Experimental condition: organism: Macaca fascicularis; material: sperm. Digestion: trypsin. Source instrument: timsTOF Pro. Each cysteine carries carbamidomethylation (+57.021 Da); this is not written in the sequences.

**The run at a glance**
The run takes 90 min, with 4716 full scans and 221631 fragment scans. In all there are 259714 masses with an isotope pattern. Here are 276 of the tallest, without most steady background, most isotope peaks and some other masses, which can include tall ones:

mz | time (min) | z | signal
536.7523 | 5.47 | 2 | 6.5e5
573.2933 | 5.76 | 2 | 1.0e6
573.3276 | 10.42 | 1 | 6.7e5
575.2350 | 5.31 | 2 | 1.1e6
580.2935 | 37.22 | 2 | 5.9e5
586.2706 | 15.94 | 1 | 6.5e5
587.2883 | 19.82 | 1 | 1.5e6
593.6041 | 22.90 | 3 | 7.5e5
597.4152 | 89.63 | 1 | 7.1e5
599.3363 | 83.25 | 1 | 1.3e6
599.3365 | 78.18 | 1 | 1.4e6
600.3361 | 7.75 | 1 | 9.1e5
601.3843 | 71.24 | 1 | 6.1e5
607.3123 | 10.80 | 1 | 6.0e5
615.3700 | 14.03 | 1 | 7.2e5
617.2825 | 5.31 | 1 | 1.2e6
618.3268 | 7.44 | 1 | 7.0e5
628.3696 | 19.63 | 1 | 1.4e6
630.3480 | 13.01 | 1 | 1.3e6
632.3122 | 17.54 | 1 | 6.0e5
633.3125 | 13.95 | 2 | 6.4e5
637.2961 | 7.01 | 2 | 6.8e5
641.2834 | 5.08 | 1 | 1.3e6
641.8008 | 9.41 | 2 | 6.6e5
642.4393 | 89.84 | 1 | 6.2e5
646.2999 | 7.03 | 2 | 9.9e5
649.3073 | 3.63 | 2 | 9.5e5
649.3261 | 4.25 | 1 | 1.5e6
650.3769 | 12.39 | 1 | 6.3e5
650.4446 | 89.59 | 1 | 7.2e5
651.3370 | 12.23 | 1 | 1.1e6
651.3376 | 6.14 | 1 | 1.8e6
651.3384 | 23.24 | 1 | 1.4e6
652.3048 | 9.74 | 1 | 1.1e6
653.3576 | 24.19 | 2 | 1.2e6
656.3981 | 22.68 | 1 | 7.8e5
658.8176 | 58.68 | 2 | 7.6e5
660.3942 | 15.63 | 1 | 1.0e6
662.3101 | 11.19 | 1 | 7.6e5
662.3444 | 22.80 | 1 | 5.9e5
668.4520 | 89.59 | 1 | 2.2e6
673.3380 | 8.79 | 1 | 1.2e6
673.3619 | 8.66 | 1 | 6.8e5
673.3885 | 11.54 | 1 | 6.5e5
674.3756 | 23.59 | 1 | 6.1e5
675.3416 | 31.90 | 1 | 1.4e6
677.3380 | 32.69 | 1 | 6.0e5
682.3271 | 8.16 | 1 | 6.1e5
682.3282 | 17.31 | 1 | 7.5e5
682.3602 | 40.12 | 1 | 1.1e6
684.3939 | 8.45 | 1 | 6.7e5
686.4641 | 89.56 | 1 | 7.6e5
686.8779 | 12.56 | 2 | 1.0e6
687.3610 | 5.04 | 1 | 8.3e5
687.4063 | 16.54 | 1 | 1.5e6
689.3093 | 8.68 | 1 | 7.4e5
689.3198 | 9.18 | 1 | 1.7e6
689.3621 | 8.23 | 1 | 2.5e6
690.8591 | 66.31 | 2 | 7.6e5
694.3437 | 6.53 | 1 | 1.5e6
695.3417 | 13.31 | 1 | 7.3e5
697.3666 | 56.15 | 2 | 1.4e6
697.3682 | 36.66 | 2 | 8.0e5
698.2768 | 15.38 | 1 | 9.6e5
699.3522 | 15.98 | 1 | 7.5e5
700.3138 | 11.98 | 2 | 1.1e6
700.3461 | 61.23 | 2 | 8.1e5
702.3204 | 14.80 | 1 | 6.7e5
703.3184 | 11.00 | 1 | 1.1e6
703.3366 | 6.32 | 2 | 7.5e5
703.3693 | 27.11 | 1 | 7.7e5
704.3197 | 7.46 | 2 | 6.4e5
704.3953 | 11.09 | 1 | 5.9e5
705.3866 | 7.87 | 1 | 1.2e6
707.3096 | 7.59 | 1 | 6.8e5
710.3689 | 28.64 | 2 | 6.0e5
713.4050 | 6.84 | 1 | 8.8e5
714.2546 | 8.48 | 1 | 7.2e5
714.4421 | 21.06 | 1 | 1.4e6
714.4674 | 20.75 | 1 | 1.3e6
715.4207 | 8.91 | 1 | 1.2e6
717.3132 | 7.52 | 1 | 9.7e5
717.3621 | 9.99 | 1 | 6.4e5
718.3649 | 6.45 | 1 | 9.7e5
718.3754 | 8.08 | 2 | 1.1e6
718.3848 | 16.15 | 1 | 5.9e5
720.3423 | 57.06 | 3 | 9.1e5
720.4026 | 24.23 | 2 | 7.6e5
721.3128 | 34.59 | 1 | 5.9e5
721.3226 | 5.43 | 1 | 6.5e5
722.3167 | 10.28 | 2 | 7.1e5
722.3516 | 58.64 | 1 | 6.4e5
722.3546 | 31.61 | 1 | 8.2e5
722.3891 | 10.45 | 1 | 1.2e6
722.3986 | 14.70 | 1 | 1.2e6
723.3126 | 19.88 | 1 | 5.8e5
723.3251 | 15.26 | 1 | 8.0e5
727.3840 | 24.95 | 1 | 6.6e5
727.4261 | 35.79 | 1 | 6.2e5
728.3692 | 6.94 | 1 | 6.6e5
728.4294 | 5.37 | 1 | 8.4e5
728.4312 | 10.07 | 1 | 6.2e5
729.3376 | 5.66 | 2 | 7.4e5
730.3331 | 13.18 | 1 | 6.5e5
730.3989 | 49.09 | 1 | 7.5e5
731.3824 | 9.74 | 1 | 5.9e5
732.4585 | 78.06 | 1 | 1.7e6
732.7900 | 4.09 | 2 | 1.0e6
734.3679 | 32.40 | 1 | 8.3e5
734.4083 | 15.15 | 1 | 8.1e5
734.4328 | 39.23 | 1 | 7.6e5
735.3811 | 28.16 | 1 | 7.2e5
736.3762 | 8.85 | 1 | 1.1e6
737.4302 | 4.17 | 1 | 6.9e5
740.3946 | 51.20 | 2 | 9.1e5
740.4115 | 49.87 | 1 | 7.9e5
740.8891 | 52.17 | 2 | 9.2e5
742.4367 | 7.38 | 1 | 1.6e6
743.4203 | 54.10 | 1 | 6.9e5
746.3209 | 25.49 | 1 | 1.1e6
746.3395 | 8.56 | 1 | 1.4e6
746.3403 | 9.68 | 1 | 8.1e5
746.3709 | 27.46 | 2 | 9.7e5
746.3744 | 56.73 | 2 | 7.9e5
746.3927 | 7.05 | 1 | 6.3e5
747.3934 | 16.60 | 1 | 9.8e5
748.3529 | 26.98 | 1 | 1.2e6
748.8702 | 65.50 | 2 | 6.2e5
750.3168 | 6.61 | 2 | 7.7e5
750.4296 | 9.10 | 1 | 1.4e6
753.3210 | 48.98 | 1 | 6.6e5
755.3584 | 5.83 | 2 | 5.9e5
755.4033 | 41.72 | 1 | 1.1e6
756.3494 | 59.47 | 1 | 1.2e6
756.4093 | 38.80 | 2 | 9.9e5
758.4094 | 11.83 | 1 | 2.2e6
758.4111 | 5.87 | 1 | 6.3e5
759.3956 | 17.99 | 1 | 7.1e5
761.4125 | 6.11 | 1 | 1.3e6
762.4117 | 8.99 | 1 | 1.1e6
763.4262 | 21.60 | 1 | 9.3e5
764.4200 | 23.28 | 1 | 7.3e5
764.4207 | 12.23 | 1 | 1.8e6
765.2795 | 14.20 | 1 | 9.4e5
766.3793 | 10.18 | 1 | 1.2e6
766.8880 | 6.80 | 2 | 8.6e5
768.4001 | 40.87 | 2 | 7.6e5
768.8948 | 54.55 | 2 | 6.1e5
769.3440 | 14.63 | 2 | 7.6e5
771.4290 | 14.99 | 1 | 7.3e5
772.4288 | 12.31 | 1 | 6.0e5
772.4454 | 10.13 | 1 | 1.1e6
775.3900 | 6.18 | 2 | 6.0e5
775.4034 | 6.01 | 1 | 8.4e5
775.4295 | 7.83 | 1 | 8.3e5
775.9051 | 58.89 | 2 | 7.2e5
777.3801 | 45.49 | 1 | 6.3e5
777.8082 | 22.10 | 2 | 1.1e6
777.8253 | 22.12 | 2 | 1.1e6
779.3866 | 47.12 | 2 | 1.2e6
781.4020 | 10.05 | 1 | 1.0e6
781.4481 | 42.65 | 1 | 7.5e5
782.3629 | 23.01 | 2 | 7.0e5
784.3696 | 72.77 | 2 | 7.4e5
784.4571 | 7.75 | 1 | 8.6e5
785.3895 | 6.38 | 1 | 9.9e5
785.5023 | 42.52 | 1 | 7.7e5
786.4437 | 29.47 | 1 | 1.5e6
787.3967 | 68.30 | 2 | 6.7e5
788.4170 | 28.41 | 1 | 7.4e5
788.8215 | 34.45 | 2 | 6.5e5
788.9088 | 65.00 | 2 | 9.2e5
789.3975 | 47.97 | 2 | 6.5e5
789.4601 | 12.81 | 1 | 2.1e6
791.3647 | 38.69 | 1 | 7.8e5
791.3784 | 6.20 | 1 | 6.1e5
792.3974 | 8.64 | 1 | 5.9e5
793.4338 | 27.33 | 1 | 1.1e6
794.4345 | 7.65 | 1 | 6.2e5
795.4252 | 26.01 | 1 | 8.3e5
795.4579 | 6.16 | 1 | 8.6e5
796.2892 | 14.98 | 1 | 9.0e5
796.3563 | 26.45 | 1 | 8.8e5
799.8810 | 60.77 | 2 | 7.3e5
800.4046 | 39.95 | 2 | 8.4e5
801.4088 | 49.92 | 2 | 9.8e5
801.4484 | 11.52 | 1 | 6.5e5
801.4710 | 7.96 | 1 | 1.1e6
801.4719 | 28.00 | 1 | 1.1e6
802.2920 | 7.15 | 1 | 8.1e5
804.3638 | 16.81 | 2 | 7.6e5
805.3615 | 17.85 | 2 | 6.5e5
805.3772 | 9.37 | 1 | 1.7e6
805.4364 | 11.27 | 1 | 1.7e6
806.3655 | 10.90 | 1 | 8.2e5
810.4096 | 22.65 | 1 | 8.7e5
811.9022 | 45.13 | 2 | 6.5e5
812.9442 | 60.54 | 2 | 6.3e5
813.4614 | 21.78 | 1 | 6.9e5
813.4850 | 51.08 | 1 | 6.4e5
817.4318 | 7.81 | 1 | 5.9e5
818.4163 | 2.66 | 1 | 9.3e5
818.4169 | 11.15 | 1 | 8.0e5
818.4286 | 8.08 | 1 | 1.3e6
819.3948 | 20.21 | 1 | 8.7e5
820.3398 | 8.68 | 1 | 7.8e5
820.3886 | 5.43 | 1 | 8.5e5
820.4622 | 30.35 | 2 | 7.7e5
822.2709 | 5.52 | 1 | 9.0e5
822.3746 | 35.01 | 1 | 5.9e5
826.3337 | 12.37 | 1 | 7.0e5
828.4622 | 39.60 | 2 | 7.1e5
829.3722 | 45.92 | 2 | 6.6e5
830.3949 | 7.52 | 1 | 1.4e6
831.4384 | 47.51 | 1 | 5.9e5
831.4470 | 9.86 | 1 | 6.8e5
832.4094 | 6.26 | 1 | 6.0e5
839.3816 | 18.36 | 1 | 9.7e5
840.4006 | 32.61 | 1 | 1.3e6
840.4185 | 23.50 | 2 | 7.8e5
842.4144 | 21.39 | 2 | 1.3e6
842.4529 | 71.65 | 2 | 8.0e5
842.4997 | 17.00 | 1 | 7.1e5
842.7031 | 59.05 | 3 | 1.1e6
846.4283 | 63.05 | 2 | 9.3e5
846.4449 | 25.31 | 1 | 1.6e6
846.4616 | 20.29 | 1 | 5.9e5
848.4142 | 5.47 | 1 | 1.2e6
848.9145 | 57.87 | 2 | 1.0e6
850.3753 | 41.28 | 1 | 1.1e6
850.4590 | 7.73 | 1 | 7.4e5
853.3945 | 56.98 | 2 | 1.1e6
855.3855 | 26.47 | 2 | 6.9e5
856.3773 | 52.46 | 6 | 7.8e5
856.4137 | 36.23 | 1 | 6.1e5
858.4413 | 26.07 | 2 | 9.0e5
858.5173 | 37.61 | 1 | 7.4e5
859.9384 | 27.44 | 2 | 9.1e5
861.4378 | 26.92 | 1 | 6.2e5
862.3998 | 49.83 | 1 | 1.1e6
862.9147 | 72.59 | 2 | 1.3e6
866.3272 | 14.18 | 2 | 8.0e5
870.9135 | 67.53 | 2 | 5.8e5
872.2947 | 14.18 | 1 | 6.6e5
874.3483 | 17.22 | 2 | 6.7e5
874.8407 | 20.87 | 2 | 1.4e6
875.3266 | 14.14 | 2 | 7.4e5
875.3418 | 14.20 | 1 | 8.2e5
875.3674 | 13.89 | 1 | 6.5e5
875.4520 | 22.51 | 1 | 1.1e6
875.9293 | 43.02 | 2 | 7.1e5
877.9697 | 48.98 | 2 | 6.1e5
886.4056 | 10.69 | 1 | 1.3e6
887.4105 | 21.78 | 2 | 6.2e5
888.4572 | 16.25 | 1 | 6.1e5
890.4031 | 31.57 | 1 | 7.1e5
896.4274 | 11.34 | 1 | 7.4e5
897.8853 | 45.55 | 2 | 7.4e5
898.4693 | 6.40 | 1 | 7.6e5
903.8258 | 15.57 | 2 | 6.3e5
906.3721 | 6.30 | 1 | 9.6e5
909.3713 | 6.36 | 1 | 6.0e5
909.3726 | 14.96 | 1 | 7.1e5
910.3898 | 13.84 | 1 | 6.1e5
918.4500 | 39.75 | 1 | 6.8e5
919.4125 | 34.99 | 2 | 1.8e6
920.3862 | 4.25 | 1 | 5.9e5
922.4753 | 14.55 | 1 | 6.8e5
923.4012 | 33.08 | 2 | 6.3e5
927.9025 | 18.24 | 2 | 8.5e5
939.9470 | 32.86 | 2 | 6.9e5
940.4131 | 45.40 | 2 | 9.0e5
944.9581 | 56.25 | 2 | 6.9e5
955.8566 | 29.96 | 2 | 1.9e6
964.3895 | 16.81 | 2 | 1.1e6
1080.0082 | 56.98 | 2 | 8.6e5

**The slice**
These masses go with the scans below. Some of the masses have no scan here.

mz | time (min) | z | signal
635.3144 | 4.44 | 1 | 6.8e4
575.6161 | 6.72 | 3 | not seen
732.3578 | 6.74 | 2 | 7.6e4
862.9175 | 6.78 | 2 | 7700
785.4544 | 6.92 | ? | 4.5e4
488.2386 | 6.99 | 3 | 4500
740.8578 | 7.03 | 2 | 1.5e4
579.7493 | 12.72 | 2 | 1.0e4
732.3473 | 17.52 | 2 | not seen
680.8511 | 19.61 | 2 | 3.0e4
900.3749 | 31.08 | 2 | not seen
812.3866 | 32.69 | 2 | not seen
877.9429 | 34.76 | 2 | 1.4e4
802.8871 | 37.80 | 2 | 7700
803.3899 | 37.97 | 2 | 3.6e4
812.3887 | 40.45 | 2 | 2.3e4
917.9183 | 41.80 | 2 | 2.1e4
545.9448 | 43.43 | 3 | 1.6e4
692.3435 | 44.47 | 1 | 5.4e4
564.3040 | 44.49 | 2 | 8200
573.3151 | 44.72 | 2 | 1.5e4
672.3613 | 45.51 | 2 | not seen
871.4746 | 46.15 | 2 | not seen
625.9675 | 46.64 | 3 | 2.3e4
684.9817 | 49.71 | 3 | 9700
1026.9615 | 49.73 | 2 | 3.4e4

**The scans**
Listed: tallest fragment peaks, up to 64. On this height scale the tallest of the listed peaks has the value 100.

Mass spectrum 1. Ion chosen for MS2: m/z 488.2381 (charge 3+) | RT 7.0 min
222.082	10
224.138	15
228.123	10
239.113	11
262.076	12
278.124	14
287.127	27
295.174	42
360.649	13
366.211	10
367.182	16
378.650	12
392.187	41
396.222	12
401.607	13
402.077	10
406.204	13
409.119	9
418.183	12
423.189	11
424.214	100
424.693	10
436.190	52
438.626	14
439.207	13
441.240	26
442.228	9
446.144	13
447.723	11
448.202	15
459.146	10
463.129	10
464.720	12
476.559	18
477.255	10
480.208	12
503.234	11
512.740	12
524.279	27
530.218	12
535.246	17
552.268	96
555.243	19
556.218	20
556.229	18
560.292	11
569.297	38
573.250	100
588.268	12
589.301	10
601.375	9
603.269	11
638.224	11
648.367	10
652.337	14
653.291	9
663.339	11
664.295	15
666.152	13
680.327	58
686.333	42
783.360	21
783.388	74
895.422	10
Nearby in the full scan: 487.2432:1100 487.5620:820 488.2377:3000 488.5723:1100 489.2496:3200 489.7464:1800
Sequences that fit:
1) QLAE[-18.0106]QQPIHTCR 85%
2) something unlisted 15%
Annotated peaks: 436.190 is y3, 573.250 is y4, 287.127 is y4++, 686.333 is y5, 783.388 is y6, 424.214 is b4, 552.268 is b5, 680.327 is b6, 418.183 is y3-H2O, 555.243 is y4-H2O, 556.229 is y4-NH3, 278.124 is y4-H2O++, 224.138 is b2-H2O, 295.174 is b3-H2O, 406.204 is b4-H2O, 535.246 is b5-NH3, 524.279 is a5, 652.337 is a6, 239.113 is internal HT

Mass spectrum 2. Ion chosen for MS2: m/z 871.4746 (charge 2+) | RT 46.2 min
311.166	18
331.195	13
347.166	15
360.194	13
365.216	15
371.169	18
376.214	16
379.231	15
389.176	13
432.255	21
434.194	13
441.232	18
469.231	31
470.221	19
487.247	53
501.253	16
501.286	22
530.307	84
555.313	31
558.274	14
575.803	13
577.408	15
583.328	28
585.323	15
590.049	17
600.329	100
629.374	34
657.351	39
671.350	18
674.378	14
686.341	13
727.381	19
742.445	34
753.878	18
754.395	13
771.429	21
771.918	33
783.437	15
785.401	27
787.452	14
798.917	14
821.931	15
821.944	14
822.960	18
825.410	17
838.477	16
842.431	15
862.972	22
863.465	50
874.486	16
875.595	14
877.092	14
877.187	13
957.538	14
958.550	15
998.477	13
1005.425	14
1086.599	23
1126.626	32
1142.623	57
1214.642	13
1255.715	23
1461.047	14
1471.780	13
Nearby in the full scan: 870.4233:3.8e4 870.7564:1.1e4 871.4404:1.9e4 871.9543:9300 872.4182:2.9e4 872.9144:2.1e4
Sequences that fit:
1) VTASQLGQTNLVFVHK 99%
Annotated peaks: 530.307 is y4, 629.374 is y5, 742.445 is y6, 957.538 is y8, 1142.623 is y10, 1255.715 is y11, 771.429 is y14++, 821.944 is y15++, 487.247 is b5, 600.329 is b6, 657.351 is b7, 785.401 is b8, 727.381 is y13-NH3++, 469.231 is b5-H2O, 470.221 is b5-NH3, 862.972 is prec-NH3++

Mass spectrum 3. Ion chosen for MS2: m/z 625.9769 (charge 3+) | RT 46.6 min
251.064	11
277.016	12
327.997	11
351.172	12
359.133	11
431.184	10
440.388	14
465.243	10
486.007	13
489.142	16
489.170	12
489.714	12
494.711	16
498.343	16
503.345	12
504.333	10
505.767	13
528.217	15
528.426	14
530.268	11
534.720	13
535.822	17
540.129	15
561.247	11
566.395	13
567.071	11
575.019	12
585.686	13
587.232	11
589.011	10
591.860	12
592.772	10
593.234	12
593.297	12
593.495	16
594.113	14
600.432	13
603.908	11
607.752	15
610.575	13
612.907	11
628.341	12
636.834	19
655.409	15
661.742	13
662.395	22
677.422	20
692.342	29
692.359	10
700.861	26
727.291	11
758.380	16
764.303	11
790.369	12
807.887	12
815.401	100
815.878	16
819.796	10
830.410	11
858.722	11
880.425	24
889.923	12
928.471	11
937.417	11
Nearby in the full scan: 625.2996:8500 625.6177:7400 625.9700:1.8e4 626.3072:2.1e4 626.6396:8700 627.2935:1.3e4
Sequences that fit:
1) VFNDQSASDHIVQFLR 90%
Annotated peaks: 662.395 is y5, 636.834 is y11++, 700.861 is y12++, 758.380 is y13++, 815.401 is y14++, 505.767 is y8-NH3++, 692.359 is y12-NH3++, 880.425 is y15-NH3++, 587.232 is b5-NH3, 465.243 is internal DHIV

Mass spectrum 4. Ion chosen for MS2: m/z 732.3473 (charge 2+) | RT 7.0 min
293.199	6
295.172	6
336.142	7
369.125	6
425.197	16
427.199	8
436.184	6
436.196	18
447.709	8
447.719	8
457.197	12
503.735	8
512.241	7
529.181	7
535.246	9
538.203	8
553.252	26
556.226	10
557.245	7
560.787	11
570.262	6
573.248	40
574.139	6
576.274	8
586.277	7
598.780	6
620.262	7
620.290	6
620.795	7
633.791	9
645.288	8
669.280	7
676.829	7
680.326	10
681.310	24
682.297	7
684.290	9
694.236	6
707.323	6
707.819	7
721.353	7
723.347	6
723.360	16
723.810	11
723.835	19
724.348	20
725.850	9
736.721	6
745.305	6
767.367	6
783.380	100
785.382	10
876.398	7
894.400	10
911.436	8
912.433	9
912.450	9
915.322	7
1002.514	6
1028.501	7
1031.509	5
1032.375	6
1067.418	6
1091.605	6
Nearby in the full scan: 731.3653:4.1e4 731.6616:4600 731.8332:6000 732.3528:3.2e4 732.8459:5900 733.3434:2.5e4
Relative to scan 1, the neutral mass is about 0.99 Da heavier. The peaks in common include scan 1's y4 and y6. Shifted by that mass: that scan's b4 to 425.197, b5 to 553.252, b6 to 681.310.
Sequences that fit:
1) [-17.0265]-QLAEQQPIHTCR 99%
Annotated peaks: 573.248 is y4, 783.380 is y6, 911.436 is y7, 620.290 is y10++, 676.829 is y11++, 425.197 is b4, 553.252 is b5, 681.310 is b6, 1028.501 is b9, 645.288 is b11++, 556.226 is y4-NH3, 447.709 is y7-NH3++, 535.246 is b5-H2O, 723.347 is prec-H2O++, 723.835 is prec-NH3++, 457.197 is internal AEQQ, 620.795 is y10++ isotope, 912.433 is y7 isotope

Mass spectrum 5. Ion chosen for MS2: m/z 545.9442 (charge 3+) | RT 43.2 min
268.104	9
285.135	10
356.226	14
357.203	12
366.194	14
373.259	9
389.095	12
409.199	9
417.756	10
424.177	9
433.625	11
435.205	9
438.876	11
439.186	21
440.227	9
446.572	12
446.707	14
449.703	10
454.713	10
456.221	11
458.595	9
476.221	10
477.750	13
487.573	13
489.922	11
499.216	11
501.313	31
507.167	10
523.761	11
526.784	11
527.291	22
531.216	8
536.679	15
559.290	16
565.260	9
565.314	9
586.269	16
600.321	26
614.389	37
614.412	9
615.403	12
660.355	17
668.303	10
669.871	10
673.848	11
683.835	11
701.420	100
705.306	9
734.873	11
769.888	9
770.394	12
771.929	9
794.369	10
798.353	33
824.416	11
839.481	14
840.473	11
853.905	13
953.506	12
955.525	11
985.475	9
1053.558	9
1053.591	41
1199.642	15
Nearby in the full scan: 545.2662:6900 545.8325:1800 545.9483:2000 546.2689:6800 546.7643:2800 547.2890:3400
Sequences that fit:
1) PAMHFVDHSLQVVR 99%
Annotated peaks: 373.259 is y3, 501.313 is y4, 614.389 is y5, 701.420 is y6, 953.506 is y8, 526.784 is y9++, 1199.642 is y10, 600.321 is y10++, 769.888 is y13++, 798.353 is b7, 356.226 is y3-NH3, 660.355 is y11-NH3++, 439.186 is internal VDHS, 770.394 is y13++ isotope

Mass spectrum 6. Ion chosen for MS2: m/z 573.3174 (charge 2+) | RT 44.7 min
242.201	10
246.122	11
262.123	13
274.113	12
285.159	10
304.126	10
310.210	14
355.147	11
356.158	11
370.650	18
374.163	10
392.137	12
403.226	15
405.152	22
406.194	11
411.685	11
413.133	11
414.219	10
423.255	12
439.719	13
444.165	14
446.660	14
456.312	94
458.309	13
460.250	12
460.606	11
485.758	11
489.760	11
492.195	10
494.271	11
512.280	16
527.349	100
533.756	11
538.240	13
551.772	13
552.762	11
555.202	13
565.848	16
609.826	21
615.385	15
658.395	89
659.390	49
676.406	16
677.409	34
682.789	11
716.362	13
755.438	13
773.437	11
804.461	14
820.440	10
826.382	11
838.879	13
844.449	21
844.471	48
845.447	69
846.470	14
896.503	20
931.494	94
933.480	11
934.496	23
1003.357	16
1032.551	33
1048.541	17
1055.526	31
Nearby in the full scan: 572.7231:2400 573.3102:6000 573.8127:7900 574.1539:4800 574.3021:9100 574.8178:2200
Sequences that fit:
1) ITSWMAPIVK 99%
Annotated peaks: 456.312 is y4, 527.349 is y5, 658.395 is y6, 844.471 is y7, 931.494 is y8, 1032.551 is y9, 414.219 is y7-NH3++, 310.210 is internal PIV

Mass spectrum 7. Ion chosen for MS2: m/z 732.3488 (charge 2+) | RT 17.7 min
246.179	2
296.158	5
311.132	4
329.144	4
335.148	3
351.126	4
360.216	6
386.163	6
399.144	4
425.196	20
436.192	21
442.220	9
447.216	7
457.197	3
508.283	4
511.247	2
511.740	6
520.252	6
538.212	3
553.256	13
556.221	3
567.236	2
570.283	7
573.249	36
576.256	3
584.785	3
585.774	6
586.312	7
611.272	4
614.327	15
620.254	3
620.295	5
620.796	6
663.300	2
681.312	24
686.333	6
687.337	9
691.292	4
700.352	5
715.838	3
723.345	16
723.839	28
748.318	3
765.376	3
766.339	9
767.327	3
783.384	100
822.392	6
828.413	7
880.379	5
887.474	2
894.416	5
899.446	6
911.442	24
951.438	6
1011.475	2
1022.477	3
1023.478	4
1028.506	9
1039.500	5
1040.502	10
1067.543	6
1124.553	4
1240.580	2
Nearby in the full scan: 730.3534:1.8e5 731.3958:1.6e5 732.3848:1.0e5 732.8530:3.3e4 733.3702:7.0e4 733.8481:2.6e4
The same precursor as scan 4, but 11 min later. Recurring here: scan 4's b4, b5, b6, b9, y4, y6, y7 and y10++.
Sequences that fit:
1) [-17.0265]-QLAEQQPIHTCR 99%
Annotated peaks: 335.148 is y2, 436.192 is y3, 573.249 is y4, 686.333 is y5, 783.384 is y6, 911.442 is y7, 1039.500 is y8, 520.252 is y8++, 620.295 is y10++, 296.158 is b3, 425.196 is b4, 553.256 is b5, 681.312 is b6, 1028.506 is b9, 556.221 is y4-NH3, 765.376 is y6-H2O, 894.416 is y7-NH3, 447.216 is y7-H2O++, 1022.477 is y8-NH3, 511.247 is y8-H2O++, 511.740 is y8-NH3++, 576.256 is y9-NH3++, 663.300 is b6-H2O, 1011.475 is b9-NH3, 723.345 is prec-H2O++, 723.839 is prec-NH3++, 311.132 is internal AEQ-H2O, 329.144 is internal AEQ, 386.163 is internal EQQ, 457.197 is internal AEQQ, 620.796 is y10++ isotope

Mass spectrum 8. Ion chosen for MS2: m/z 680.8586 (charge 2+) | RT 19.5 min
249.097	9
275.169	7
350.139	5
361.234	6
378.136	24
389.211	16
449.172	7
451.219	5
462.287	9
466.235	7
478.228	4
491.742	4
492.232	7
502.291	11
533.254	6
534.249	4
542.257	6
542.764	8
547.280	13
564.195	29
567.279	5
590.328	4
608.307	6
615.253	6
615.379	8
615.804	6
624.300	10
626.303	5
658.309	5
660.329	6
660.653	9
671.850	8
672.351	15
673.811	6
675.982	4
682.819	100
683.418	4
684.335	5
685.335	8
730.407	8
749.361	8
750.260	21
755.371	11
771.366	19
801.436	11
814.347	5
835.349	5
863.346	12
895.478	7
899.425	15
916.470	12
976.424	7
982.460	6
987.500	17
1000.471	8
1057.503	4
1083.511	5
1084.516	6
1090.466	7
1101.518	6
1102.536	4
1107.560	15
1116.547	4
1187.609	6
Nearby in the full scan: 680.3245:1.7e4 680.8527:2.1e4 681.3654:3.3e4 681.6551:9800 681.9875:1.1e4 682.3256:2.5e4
Sequences that fit:
1) PRPDTGFQTTIK 99%
Annotated peaks: 462.287 is y4, 895.478 is y8, 1107.560 is y10, 466.235 is b4, 567.279 is b5, 624.300 is b6, 771.366 is b7, 899.425 is b8, 1000.471 is b9, 1101.518 is b10, 982.460 is b9-H2O, 492.232 is b9-NH3++, 1083.511 is b10-H2O, 542.257 is b10-H2O++, 671.850 is prec-H2O++, 1084.516 is b10-H2O isotope

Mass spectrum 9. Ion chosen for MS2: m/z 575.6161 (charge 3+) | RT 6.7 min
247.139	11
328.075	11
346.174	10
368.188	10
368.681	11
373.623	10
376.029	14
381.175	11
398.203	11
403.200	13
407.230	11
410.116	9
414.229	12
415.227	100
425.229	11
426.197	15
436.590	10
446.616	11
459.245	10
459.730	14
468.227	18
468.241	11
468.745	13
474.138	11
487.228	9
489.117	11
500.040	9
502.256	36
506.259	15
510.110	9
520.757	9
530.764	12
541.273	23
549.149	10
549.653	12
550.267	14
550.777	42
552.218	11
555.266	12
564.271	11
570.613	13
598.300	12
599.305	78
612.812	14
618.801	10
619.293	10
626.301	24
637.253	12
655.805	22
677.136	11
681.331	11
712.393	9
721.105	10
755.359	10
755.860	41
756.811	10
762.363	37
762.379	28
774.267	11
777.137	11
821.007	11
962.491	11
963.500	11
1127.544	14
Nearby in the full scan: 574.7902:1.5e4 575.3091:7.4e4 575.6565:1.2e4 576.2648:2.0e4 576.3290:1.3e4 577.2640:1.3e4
Sequences that fit:
1) SKCLHHSIYPSPGNK 99%
Annotated peaks: 415.227 is y4, 502.256 is y5, 599.305 is y6, 762.379 is y7, 962.491 is y9, 550.267 is y10++, 618.801 is y11++, 755.359 is y13++, 626.301 is b5, 655.805 is b11++, 398.203 is y4-NH3, 541.273 is y10-H2O++, 555.266 is b9-NH3++, 963.500 is y9 isotope

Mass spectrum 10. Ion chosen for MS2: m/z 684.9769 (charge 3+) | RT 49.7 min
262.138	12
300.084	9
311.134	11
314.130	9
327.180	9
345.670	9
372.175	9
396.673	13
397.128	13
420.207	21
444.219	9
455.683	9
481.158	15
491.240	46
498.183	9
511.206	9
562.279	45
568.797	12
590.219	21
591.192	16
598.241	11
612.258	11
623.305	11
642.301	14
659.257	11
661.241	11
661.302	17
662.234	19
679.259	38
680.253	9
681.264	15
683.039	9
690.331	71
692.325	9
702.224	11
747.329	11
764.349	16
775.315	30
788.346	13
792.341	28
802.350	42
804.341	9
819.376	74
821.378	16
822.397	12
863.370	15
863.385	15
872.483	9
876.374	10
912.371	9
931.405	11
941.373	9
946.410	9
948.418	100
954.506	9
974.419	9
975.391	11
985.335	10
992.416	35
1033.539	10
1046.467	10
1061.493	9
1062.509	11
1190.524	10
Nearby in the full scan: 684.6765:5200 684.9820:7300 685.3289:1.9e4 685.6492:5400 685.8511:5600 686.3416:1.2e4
Sequences that fit:
1) YSNDGAALAELEEQAASADK 99%
Annotated peaks: 262.138 is y2, 420.207 is y4, 491.240 is y5, 562.279 is y6, 690.331 is y7, 345.670 is y7++, 819.376 is y8, 948.418 is y9, 1061.493 is y10, 1190.524 is y11, 679.259 is b7, 792.341 is b8, 863.385 is b9, 992.416 is b10, 802.350 is y8-NH3, 931.405 is y9-NH3, 590.219 is b6-H2O, 591.192 is b6-NH3, 661.241 is b7-H2O, 662.234 is b7-NH3, 775.315 is b8-NH3, 974.419 is b10-H2O, 975.391 is b10-NH3, 764.349 is a8, 372.175 is internal ELE

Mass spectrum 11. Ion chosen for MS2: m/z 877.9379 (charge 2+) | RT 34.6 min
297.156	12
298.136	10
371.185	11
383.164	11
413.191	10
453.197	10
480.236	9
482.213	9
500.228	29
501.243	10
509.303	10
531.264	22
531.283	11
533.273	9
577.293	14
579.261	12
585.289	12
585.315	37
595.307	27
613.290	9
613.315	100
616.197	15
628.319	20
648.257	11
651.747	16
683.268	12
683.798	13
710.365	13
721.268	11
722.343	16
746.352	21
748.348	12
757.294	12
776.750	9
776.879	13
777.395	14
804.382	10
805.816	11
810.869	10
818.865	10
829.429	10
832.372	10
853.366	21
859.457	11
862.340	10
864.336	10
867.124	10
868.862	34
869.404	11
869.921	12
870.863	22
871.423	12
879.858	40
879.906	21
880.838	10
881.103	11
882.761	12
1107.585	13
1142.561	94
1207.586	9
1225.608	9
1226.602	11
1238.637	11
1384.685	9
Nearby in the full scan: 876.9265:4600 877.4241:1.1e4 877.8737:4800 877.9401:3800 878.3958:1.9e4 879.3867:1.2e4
Sequences that fit:
1) SPSVELPGEIQSPSAEK 90%
Annotated peaks: 531.283 is y5, 746.352 is y7, 859.457 is y8, 1142.561 is y11, 628.319 is y12++, 1384.685 is y13, 371.185 is b4, 500.228 is b5, 613.315 is b6, 710.365 is b7, 1238.637 is y12-NH3, 776.879 is y15-H2O++, 777.395 is y15-NH3++, 482.213 is b5-H2O, 595.307 is b6-H2O, 1207.586 is b12-NH3

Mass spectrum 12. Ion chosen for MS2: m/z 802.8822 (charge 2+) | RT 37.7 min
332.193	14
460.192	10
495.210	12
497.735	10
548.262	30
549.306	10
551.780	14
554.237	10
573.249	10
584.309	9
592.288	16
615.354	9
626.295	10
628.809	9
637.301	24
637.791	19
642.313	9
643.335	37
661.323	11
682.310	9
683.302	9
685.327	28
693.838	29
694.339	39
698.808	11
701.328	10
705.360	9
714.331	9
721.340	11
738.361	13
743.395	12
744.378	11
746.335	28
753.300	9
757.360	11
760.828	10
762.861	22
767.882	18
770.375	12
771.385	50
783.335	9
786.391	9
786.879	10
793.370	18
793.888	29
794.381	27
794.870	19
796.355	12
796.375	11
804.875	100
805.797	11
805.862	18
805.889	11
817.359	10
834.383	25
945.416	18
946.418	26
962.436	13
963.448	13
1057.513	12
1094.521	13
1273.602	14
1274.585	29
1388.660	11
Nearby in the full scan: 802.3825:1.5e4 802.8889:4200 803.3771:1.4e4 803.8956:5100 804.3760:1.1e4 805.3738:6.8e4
Sequences that fit: none found

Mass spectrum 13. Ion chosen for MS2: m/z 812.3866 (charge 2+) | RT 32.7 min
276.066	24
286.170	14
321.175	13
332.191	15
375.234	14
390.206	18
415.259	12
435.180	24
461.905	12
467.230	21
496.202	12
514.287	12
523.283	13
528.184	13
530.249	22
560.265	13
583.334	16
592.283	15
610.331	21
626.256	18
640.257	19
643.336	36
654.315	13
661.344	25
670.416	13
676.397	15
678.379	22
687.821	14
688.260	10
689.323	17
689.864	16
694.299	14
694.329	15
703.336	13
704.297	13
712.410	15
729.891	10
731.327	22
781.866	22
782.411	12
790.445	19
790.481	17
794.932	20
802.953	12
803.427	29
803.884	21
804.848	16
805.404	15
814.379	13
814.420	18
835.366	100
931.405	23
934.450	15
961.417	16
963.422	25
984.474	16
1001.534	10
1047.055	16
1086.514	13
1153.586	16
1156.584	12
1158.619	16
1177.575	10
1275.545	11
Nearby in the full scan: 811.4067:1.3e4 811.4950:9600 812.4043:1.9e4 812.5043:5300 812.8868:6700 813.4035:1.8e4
Sequences that fit:
1) AFLDTLQN[+0.9840]QAEASSK 50%
2) AFLDTLQNQ[+0.9840]AEASSK 45%
Annotated peaks, assuming the first: 321.175 is y3, 592.283 is y6, 835.366 is y8, 963.422 is y9, 703.336 is y13++, 332.191 is b3, 661.344 is b6, 530.249 is y10-NH3++, 1275.545 is y12-NH3, 694.329 is y13-H2O++, 643.336 is b6-H2O

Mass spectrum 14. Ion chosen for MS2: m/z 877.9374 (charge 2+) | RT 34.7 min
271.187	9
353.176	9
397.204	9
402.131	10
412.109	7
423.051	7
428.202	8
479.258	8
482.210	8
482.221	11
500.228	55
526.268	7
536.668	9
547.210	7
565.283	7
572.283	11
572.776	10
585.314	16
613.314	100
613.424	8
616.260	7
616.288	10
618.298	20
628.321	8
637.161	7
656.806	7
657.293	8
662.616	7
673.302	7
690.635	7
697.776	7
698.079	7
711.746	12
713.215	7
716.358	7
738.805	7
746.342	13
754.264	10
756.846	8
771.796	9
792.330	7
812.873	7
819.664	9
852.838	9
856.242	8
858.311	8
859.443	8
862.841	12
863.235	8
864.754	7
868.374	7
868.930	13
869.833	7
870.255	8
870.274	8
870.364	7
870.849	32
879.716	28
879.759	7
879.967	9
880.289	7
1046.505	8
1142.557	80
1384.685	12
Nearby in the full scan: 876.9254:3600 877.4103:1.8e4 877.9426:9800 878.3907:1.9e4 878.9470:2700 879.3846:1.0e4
Same precursor as scan 11 and at about the same time. Shared peaks include scan 11's b5, b6, y8, y11, y12++ and y13.
Sequences that fit:
1) SPSVELPGEIQSPSAEK 90%
Annotated peaks: 618.298 is y6, 859.443 is y8, 1142.557 is y11, 628.321 is y12++, 1384.685 is y13, 500.228 is b5, 613.314 is b6, 353.176 is b4-H2O, 482.221 is b5-H2O, 585.314 is a6, 868.930 is prec-H2O++, 397.204 is internal ELPG

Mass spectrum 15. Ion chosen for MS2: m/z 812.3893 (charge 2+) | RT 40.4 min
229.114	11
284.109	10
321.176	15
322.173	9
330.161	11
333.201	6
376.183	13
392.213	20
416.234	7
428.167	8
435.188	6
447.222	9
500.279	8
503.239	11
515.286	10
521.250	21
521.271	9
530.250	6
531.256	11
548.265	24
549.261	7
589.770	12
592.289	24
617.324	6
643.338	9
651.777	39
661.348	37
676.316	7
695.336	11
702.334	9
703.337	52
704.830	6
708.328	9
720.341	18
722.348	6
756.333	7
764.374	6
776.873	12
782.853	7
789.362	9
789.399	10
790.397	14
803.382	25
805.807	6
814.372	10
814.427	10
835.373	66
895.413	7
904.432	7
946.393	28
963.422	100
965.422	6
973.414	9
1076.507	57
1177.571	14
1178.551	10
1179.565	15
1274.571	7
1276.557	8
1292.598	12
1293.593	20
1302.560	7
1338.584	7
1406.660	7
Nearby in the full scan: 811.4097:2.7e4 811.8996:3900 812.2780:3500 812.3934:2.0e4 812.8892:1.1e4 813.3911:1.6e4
Sequences that fit:
1) AFLDTLQN[+0.9840]QAEASSK 99%
Annotated peaks: 321.176 is y3, 392.213 is y4, 521.250 is y5, 592.289 is y6, 720.341 is y7, 835.373 is y8, 963.422 is y9, 1076.507 is y10, 1177.571 is y11, 1292.598 is y12, 703.337 is y13++, 776.873 is y14++, 447.222 is b4, 548.265 is b5, 661.348 is b6, 789.399 is b7, 904.432 is b8, 503.239 is y5-H2O, 702.334 is y7-H2O, 946.393 is y9-NH3, 530.250 is y10-NH3++, 1274.571 is y12-H2O, 643.338 is b6-H2O, 803.382 is prec-H2O++, 229.114 is internal LD, 330.161 is internal LDT, 376.183 is internal FLD

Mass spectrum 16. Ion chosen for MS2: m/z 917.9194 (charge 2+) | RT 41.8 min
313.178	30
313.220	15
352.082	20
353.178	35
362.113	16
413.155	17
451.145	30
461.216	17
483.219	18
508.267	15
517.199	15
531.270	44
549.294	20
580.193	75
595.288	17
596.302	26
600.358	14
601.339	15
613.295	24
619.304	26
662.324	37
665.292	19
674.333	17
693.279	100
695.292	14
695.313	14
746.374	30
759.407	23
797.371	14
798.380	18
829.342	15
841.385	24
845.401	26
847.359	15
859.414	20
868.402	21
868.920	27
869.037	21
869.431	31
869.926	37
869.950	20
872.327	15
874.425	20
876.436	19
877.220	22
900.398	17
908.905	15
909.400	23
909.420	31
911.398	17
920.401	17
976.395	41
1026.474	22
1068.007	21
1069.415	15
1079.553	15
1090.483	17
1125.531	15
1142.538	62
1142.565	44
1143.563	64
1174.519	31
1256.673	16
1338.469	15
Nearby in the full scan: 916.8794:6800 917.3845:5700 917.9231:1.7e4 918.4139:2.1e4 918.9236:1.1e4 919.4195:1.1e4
Against scan 11, the neutral mass is about 79.96 Da heavier. Recurring here: that scan's y5 and y11. Moved by the same mass: that scan's b5 to 580.193, b6 to 693.279.
Sequences that fit:
1) S[+79.9663]PSVELPGEIQSPSAEK 60%
2) SPS[+79.9663]VELPGEIQSPSAEK 5%
3) something unlisted 35%
Annotated peaks, assuming the first: 531.270 is y5, 746.374 is y7, 1142.565 is y11, 352.082 is b3, 580.193 is b5, 693.279 is b6, 847.359 is b8, 976.395 is b9, 1125.531 is y11-NH3, 353.178 is b4-H3PO4, 829.342 is b8-H2O, 868.920 is prec-H3PO4++, 908.905 is prec-H2O++, 909.420 is prec-NH3++, 909.400 is prec-H2O++ isotope

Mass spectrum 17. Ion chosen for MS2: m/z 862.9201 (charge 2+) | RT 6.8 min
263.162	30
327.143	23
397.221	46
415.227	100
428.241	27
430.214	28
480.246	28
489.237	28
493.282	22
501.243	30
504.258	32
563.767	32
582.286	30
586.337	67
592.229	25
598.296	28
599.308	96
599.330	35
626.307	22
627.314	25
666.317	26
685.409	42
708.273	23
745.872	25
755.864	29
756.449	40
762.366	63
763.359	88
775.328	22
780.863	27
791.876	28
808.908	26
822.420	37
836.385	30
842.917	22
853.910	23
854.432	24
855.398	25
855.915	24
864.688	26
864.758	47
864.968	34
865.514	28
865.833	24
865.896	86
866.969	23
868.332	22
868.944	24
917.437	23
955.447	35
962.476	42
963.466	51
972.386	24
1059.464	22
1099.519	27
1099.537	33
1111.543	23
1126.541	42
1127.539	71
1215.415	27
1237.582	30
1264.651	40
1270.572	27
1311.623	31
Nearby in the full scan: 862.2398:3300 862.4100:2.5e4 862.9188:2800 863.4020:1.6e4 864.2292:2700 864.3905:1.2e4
Same neutral mass as scan 9, at another charge and at about the same time. Recurring here: that scan's b5, y4, y6, y7 and y9.
Sequences that fit:
1) SKCLHHSIYPSPGNK 90%
Annotated peaks: 415.227 is y4, 599.308 is y6, 762.366 is y7, 962.476 is y9, 1099.537 is y10, 489.237 is b4, 626.307 is b5, 763.359 is b6, 963.466 is b8, 1126.541 is b9, 563.767 is b9++, 582.286 is y6-NH3, 780.863 is b14-H2O++, 853.910 is prec-H2O++, 854.432 is prec-NH3++, 501.243 is internal HSIY

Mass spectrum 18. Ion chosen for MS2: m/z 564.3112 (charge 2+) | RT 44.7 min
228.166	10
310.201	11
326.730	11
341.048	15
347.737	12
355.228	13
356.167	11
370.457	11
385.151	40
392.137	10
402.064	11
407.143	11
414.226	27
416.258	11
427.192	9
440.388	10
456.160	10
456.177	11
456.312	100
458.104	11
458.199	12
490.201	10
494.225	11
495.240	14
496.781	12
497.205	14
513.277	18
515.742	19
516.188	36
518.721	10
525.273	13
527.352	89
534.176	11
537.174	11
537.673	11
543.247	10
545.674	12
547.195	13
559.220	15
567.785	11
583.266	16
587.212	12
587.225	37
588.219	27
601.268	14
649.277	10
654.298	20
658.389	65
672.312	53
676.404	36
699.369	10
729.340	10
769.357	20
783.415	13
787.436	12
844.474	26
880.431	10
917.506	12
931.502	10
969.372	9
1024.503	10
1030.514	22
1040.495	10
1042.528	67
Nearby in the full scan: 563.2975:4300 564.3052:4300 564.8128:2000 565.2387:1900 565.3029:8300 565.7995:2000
Against scan 6, this peptide measures about 18.01 Da lighter. Shared peaks include that scan's y4, y5, y6, y7 and y8.
Sequences that fit:
1) IT[-18.0106]SWMAPIVK 85%
2) something unlisted 15%
Annotated peaks: 456.312 is y4, 527.352 is y5, 658.389 is y6, 844.474 is y7, 931.502 is y8, 601.268 is b5, 672.312 is b6, 769.357 is b7, 414.226 is y7-NH3++, 583.266 is b5-H2O, 654.298 is b6-H2O

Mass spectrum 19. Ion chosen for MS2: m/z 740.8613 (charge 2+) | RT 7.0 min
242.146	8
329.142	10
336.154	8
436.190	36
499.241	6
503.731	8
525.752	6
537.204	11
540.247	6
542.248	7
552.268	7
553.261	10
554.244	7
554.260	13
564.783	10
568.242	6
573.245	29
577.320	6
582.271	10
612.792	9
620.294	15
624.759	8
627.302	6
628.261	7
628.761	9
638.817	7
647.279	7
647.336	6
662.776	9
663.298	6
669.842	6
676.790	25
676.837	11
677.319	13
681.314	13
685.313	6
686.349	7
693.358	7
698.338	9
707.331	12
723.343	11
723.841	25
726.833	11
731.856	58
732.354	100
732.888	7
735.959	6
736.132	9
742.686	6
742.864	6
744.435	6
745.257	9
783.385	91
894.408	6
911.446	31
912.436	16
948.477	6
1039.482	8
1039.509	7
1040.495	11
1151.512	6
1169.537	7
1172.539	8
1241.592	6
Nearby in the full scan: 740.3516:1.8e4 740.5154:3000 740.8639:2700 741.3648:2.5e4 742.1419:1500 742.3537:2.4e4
Relative to scan 7, the neutral mass is about 17.03 Da heavier. Shared peaks include that scan's y3, y4, y5, y6, y7, y8 and y10++. Moved by the same mass: that scan's b6 to 698.338.
Sequences that fit:
1) QLAEQQPIHTCR 99%
Annotated peaks: 436.190 is y3, 573.245 is y4, 686.349 is y5, 783.385 is y6, 911.446 is y7, 1039.509 is y8, 620.294 is y10++, 676.837 is y11++, 242.146 is b2, 698.338 is b6, 894.408 is y7-NH3, 1151.512 is y9-NH3, 552.268 is b5-H2O, 553.261 is b5-NH3, 681.314 is b6-NH3, 564.783 is b10-H2O++, 731.856 is prec-H2O++, 732.354 is prec-NH3++, 329.142 is internal AEQ

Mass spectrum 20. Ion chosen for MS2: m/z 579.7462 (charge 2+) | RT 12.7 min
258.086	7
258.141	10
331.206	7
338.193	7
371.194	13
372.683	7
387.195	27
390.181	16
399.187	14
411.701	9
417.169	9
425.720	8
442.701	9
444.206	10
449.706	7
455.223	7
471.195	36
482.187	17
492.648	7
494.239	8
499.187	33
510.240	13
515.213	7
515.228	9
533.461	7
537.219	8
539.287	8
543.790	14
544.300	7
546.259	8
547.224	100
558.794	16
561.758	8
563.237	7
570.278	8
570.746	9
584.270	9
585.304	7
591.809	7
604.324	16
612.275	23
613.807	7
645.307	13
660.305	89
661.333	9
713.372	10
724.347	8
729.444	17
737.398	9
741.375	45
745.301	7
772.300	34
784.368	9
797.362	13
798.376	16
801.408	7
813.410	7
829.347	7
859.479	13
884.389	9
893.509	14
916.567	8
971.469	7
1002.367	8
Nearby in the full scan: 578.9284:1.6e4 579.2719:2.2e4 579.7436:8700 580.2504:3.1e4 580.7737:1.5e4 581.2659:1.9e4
Sequences that fit:
1) [-17.0265]-QYSHLCPDR 99%
Annotated peaks: 387.195 is y3, 547.224 is y4, 660.305 is y5, 797.362 is y6, 399.187 is y6++, 884.389 is y7, 442.701 is y7++, 499.187 is b4, 612.275 is b5, 772.300 is b6, 390.181 is y6-H2O++, 515.228 is y8-H2O++, 471.195 is a4, 570.746 is prec-H2O++, 258.086 is internal CP

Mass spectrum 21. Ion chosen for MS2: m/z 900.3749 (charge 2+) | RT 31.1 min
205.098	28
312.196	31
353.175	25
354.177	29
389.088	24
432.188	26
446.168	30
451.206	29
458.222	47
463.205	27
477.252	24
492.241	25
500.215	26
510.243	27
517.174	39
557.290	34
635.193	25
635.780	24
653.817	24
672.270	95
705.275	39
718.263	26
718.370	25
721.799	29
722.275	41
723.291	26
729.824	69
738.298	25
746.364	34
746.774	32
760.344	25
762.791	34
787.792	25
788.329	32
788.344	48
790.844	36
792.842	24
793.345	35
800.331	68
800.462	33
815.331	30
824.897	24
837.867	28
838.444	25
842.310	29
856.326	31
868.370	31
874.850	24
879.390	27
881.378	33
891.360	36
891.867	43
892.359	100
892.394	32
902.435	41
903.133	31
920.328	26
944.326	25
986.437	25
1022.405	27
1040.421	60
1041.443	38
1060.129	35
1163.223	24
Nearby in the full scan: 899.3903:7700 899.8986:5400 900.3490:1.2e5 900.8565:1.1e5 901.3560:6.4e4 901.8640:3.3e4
Sequences that fit:
1) SEQLSSQDHYDFGMR 40%
2) something unlisted 60%
Annotated peaks: 510.243 is y4, 788.344 is y6, 463.205 is y7++, 1040.421 is y8, 458.222 is b4, 760.344 is b7, 1022.405 is y8-H2O, 891.867 is prec-NH3++

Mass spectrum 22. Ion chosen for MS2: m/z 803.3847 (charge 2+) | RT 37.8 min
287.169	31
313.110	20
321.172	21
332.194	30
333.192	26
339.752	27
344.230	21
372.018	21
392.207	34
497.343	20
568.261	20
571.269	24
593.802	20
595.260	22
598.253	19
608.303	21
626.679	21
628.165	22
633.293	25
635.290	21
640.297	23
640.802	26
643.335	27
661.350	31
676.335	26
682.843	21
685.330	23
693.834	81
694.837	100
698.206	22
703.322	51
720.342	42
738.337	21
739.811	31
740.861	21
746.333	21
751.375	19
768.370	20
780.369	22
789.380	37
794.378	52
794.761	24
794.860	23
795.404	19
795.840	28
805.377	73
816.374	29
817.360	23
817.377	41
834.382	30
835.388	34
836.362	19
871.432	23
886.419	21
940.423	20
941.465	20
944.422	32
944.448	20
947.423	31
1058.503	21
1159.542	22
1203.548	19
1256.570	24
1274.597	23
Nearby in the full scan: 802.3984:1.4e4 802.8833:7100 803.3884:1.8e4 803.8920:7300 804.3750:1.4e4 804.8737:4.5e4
Relative to scan 15, the neutral mass is about 18.01 Da lighter. Recurring here: that scan's b6, y3, y4 and y7. Moved by the same mass: that scan's b8 to 886.419, y10 to 1058.503, y11 to 1159.542.
Sequences that fit:
1) AFLDTLQ[-17.0265]NQAEASSK 55%
2) AFLDTLQN[-17.0265]QAEASSK 15%
3) something unlisted 30%
Annotated peaks, assuming the first: 321.172 is y3, 392.207 is y4, 720.342 is y7, 834.382 is y8, 1058.503 is y10, 1159.542 is y11, 332.194 is b3, 661.350 is b6, 886.419 is b8, 703.322 is y7-NH3, 816.374 is y8-H2O, 817.360 is y8-NH3, 571.269 is y11-H2O++, 1256.570 is y12-H2O, 685.330 is y13-H2O++, 643.335 is b6-H2O, 794.378 is prec-H2O++, 794.860 is prec-NH3++

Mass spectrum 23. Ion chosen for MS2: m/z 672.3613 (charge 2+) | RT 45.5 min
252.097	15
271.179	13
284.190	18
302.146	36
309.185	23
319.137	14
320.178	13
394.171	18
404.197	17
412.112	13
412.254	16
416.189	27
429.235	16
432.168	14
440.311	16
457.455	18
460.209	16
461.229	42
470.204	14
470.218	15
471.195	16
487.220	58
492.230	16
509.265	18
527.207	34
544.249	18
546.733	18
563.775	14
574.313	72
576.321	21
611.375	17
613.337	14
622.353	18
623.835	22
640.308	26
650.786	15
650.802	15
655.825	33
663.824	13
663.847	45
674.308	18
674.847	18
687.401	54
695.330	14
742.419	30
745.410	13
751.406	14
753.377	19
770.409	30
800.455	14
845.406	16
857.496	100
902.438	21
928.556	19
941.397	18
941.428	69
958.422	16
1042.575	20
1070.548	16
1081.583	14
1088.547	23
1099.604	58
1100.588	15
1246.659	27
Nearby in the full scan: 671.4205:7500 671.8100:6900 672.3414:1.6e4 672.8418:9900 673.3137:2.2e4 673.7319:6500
Sequences that fit:
1) PFGNAGLLLGEAGK 99%
Annotated peaks: 461.229 is y5, 574.313 is y6, 687.401 is y7, 857.496 is y9, 1042.575 is y11, 1099.604 is y12, 1246.659 is y13, 623.835 is y13++, 302.146 is b3, 416.189 is b4, 487.220 is b5, 544.249 is b6, 770.409 is b8, 1081.583 is y12-H2O, 470.204 is b5-NH3, 640.308 is b7-NH3, 753.377 is b8-NH3, 742.419 is a8, 663.847 is prec-NH3++, 319.137 is internal FGN

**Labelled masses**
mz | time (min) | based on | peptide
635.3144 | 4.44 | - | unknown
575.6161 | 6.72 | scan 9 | SKCLHHSIYPSPGNK
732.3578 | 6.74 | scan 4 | [-17.0265]-QLAEQQPIHTCR
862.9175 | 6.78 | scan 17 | SKCLHHSIYPSPGNK
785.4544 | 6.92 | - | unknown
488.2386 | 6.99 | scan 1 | QLAE[-18.0106]QQPIHTCR
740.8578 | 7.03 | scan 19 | QLAEQQPIHTCR
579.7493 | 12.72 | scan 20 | [-17.0265]-QYSHLCPDR
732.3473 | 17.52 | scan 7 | [-17.0265]-QLAEQQPIHTCR
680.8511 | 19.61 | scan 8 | PRPDTGFQTTIK
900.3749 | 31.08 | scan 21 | SEQLSSQDHYDFGMR (only a guess)
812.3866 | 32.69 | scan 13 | AFLDTLQN[+0.9840]QAEASSK (site uncertain)
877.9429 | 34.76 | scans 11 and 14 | SPSVELPGEIQSPSAEK
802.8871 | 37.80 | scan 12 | unknown
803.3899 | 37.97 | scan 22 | AFLDTLQ[-17.0265]NQAEASSK (uncertain)
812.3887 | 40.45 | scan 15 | AFLDTLQN[+0.9840]QAEASSK
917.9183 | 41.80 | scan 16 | S[+79.9663]PSVELPGEIQSPSAEK (uncertain)
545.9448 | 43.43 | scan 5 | PAMHFVDHSLQVVR
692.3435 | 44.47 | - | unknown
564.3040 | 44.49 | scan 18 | IT[-18.0106]SWMAPIVK
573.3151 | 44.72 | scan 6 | ITSWMAPIVK
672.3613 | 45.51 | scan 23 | PFGNAGLLLGEAGK
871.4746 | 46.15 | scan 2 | VTASQLGQTNLVFVHK
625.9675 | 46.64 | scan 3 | VFNDQSASDHIVQFLR
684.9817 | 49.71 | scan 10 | YSNDGAALAELEEQAASADK
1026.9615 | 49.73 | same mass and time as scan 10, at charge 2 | YSNDGAALAELEEQAASADK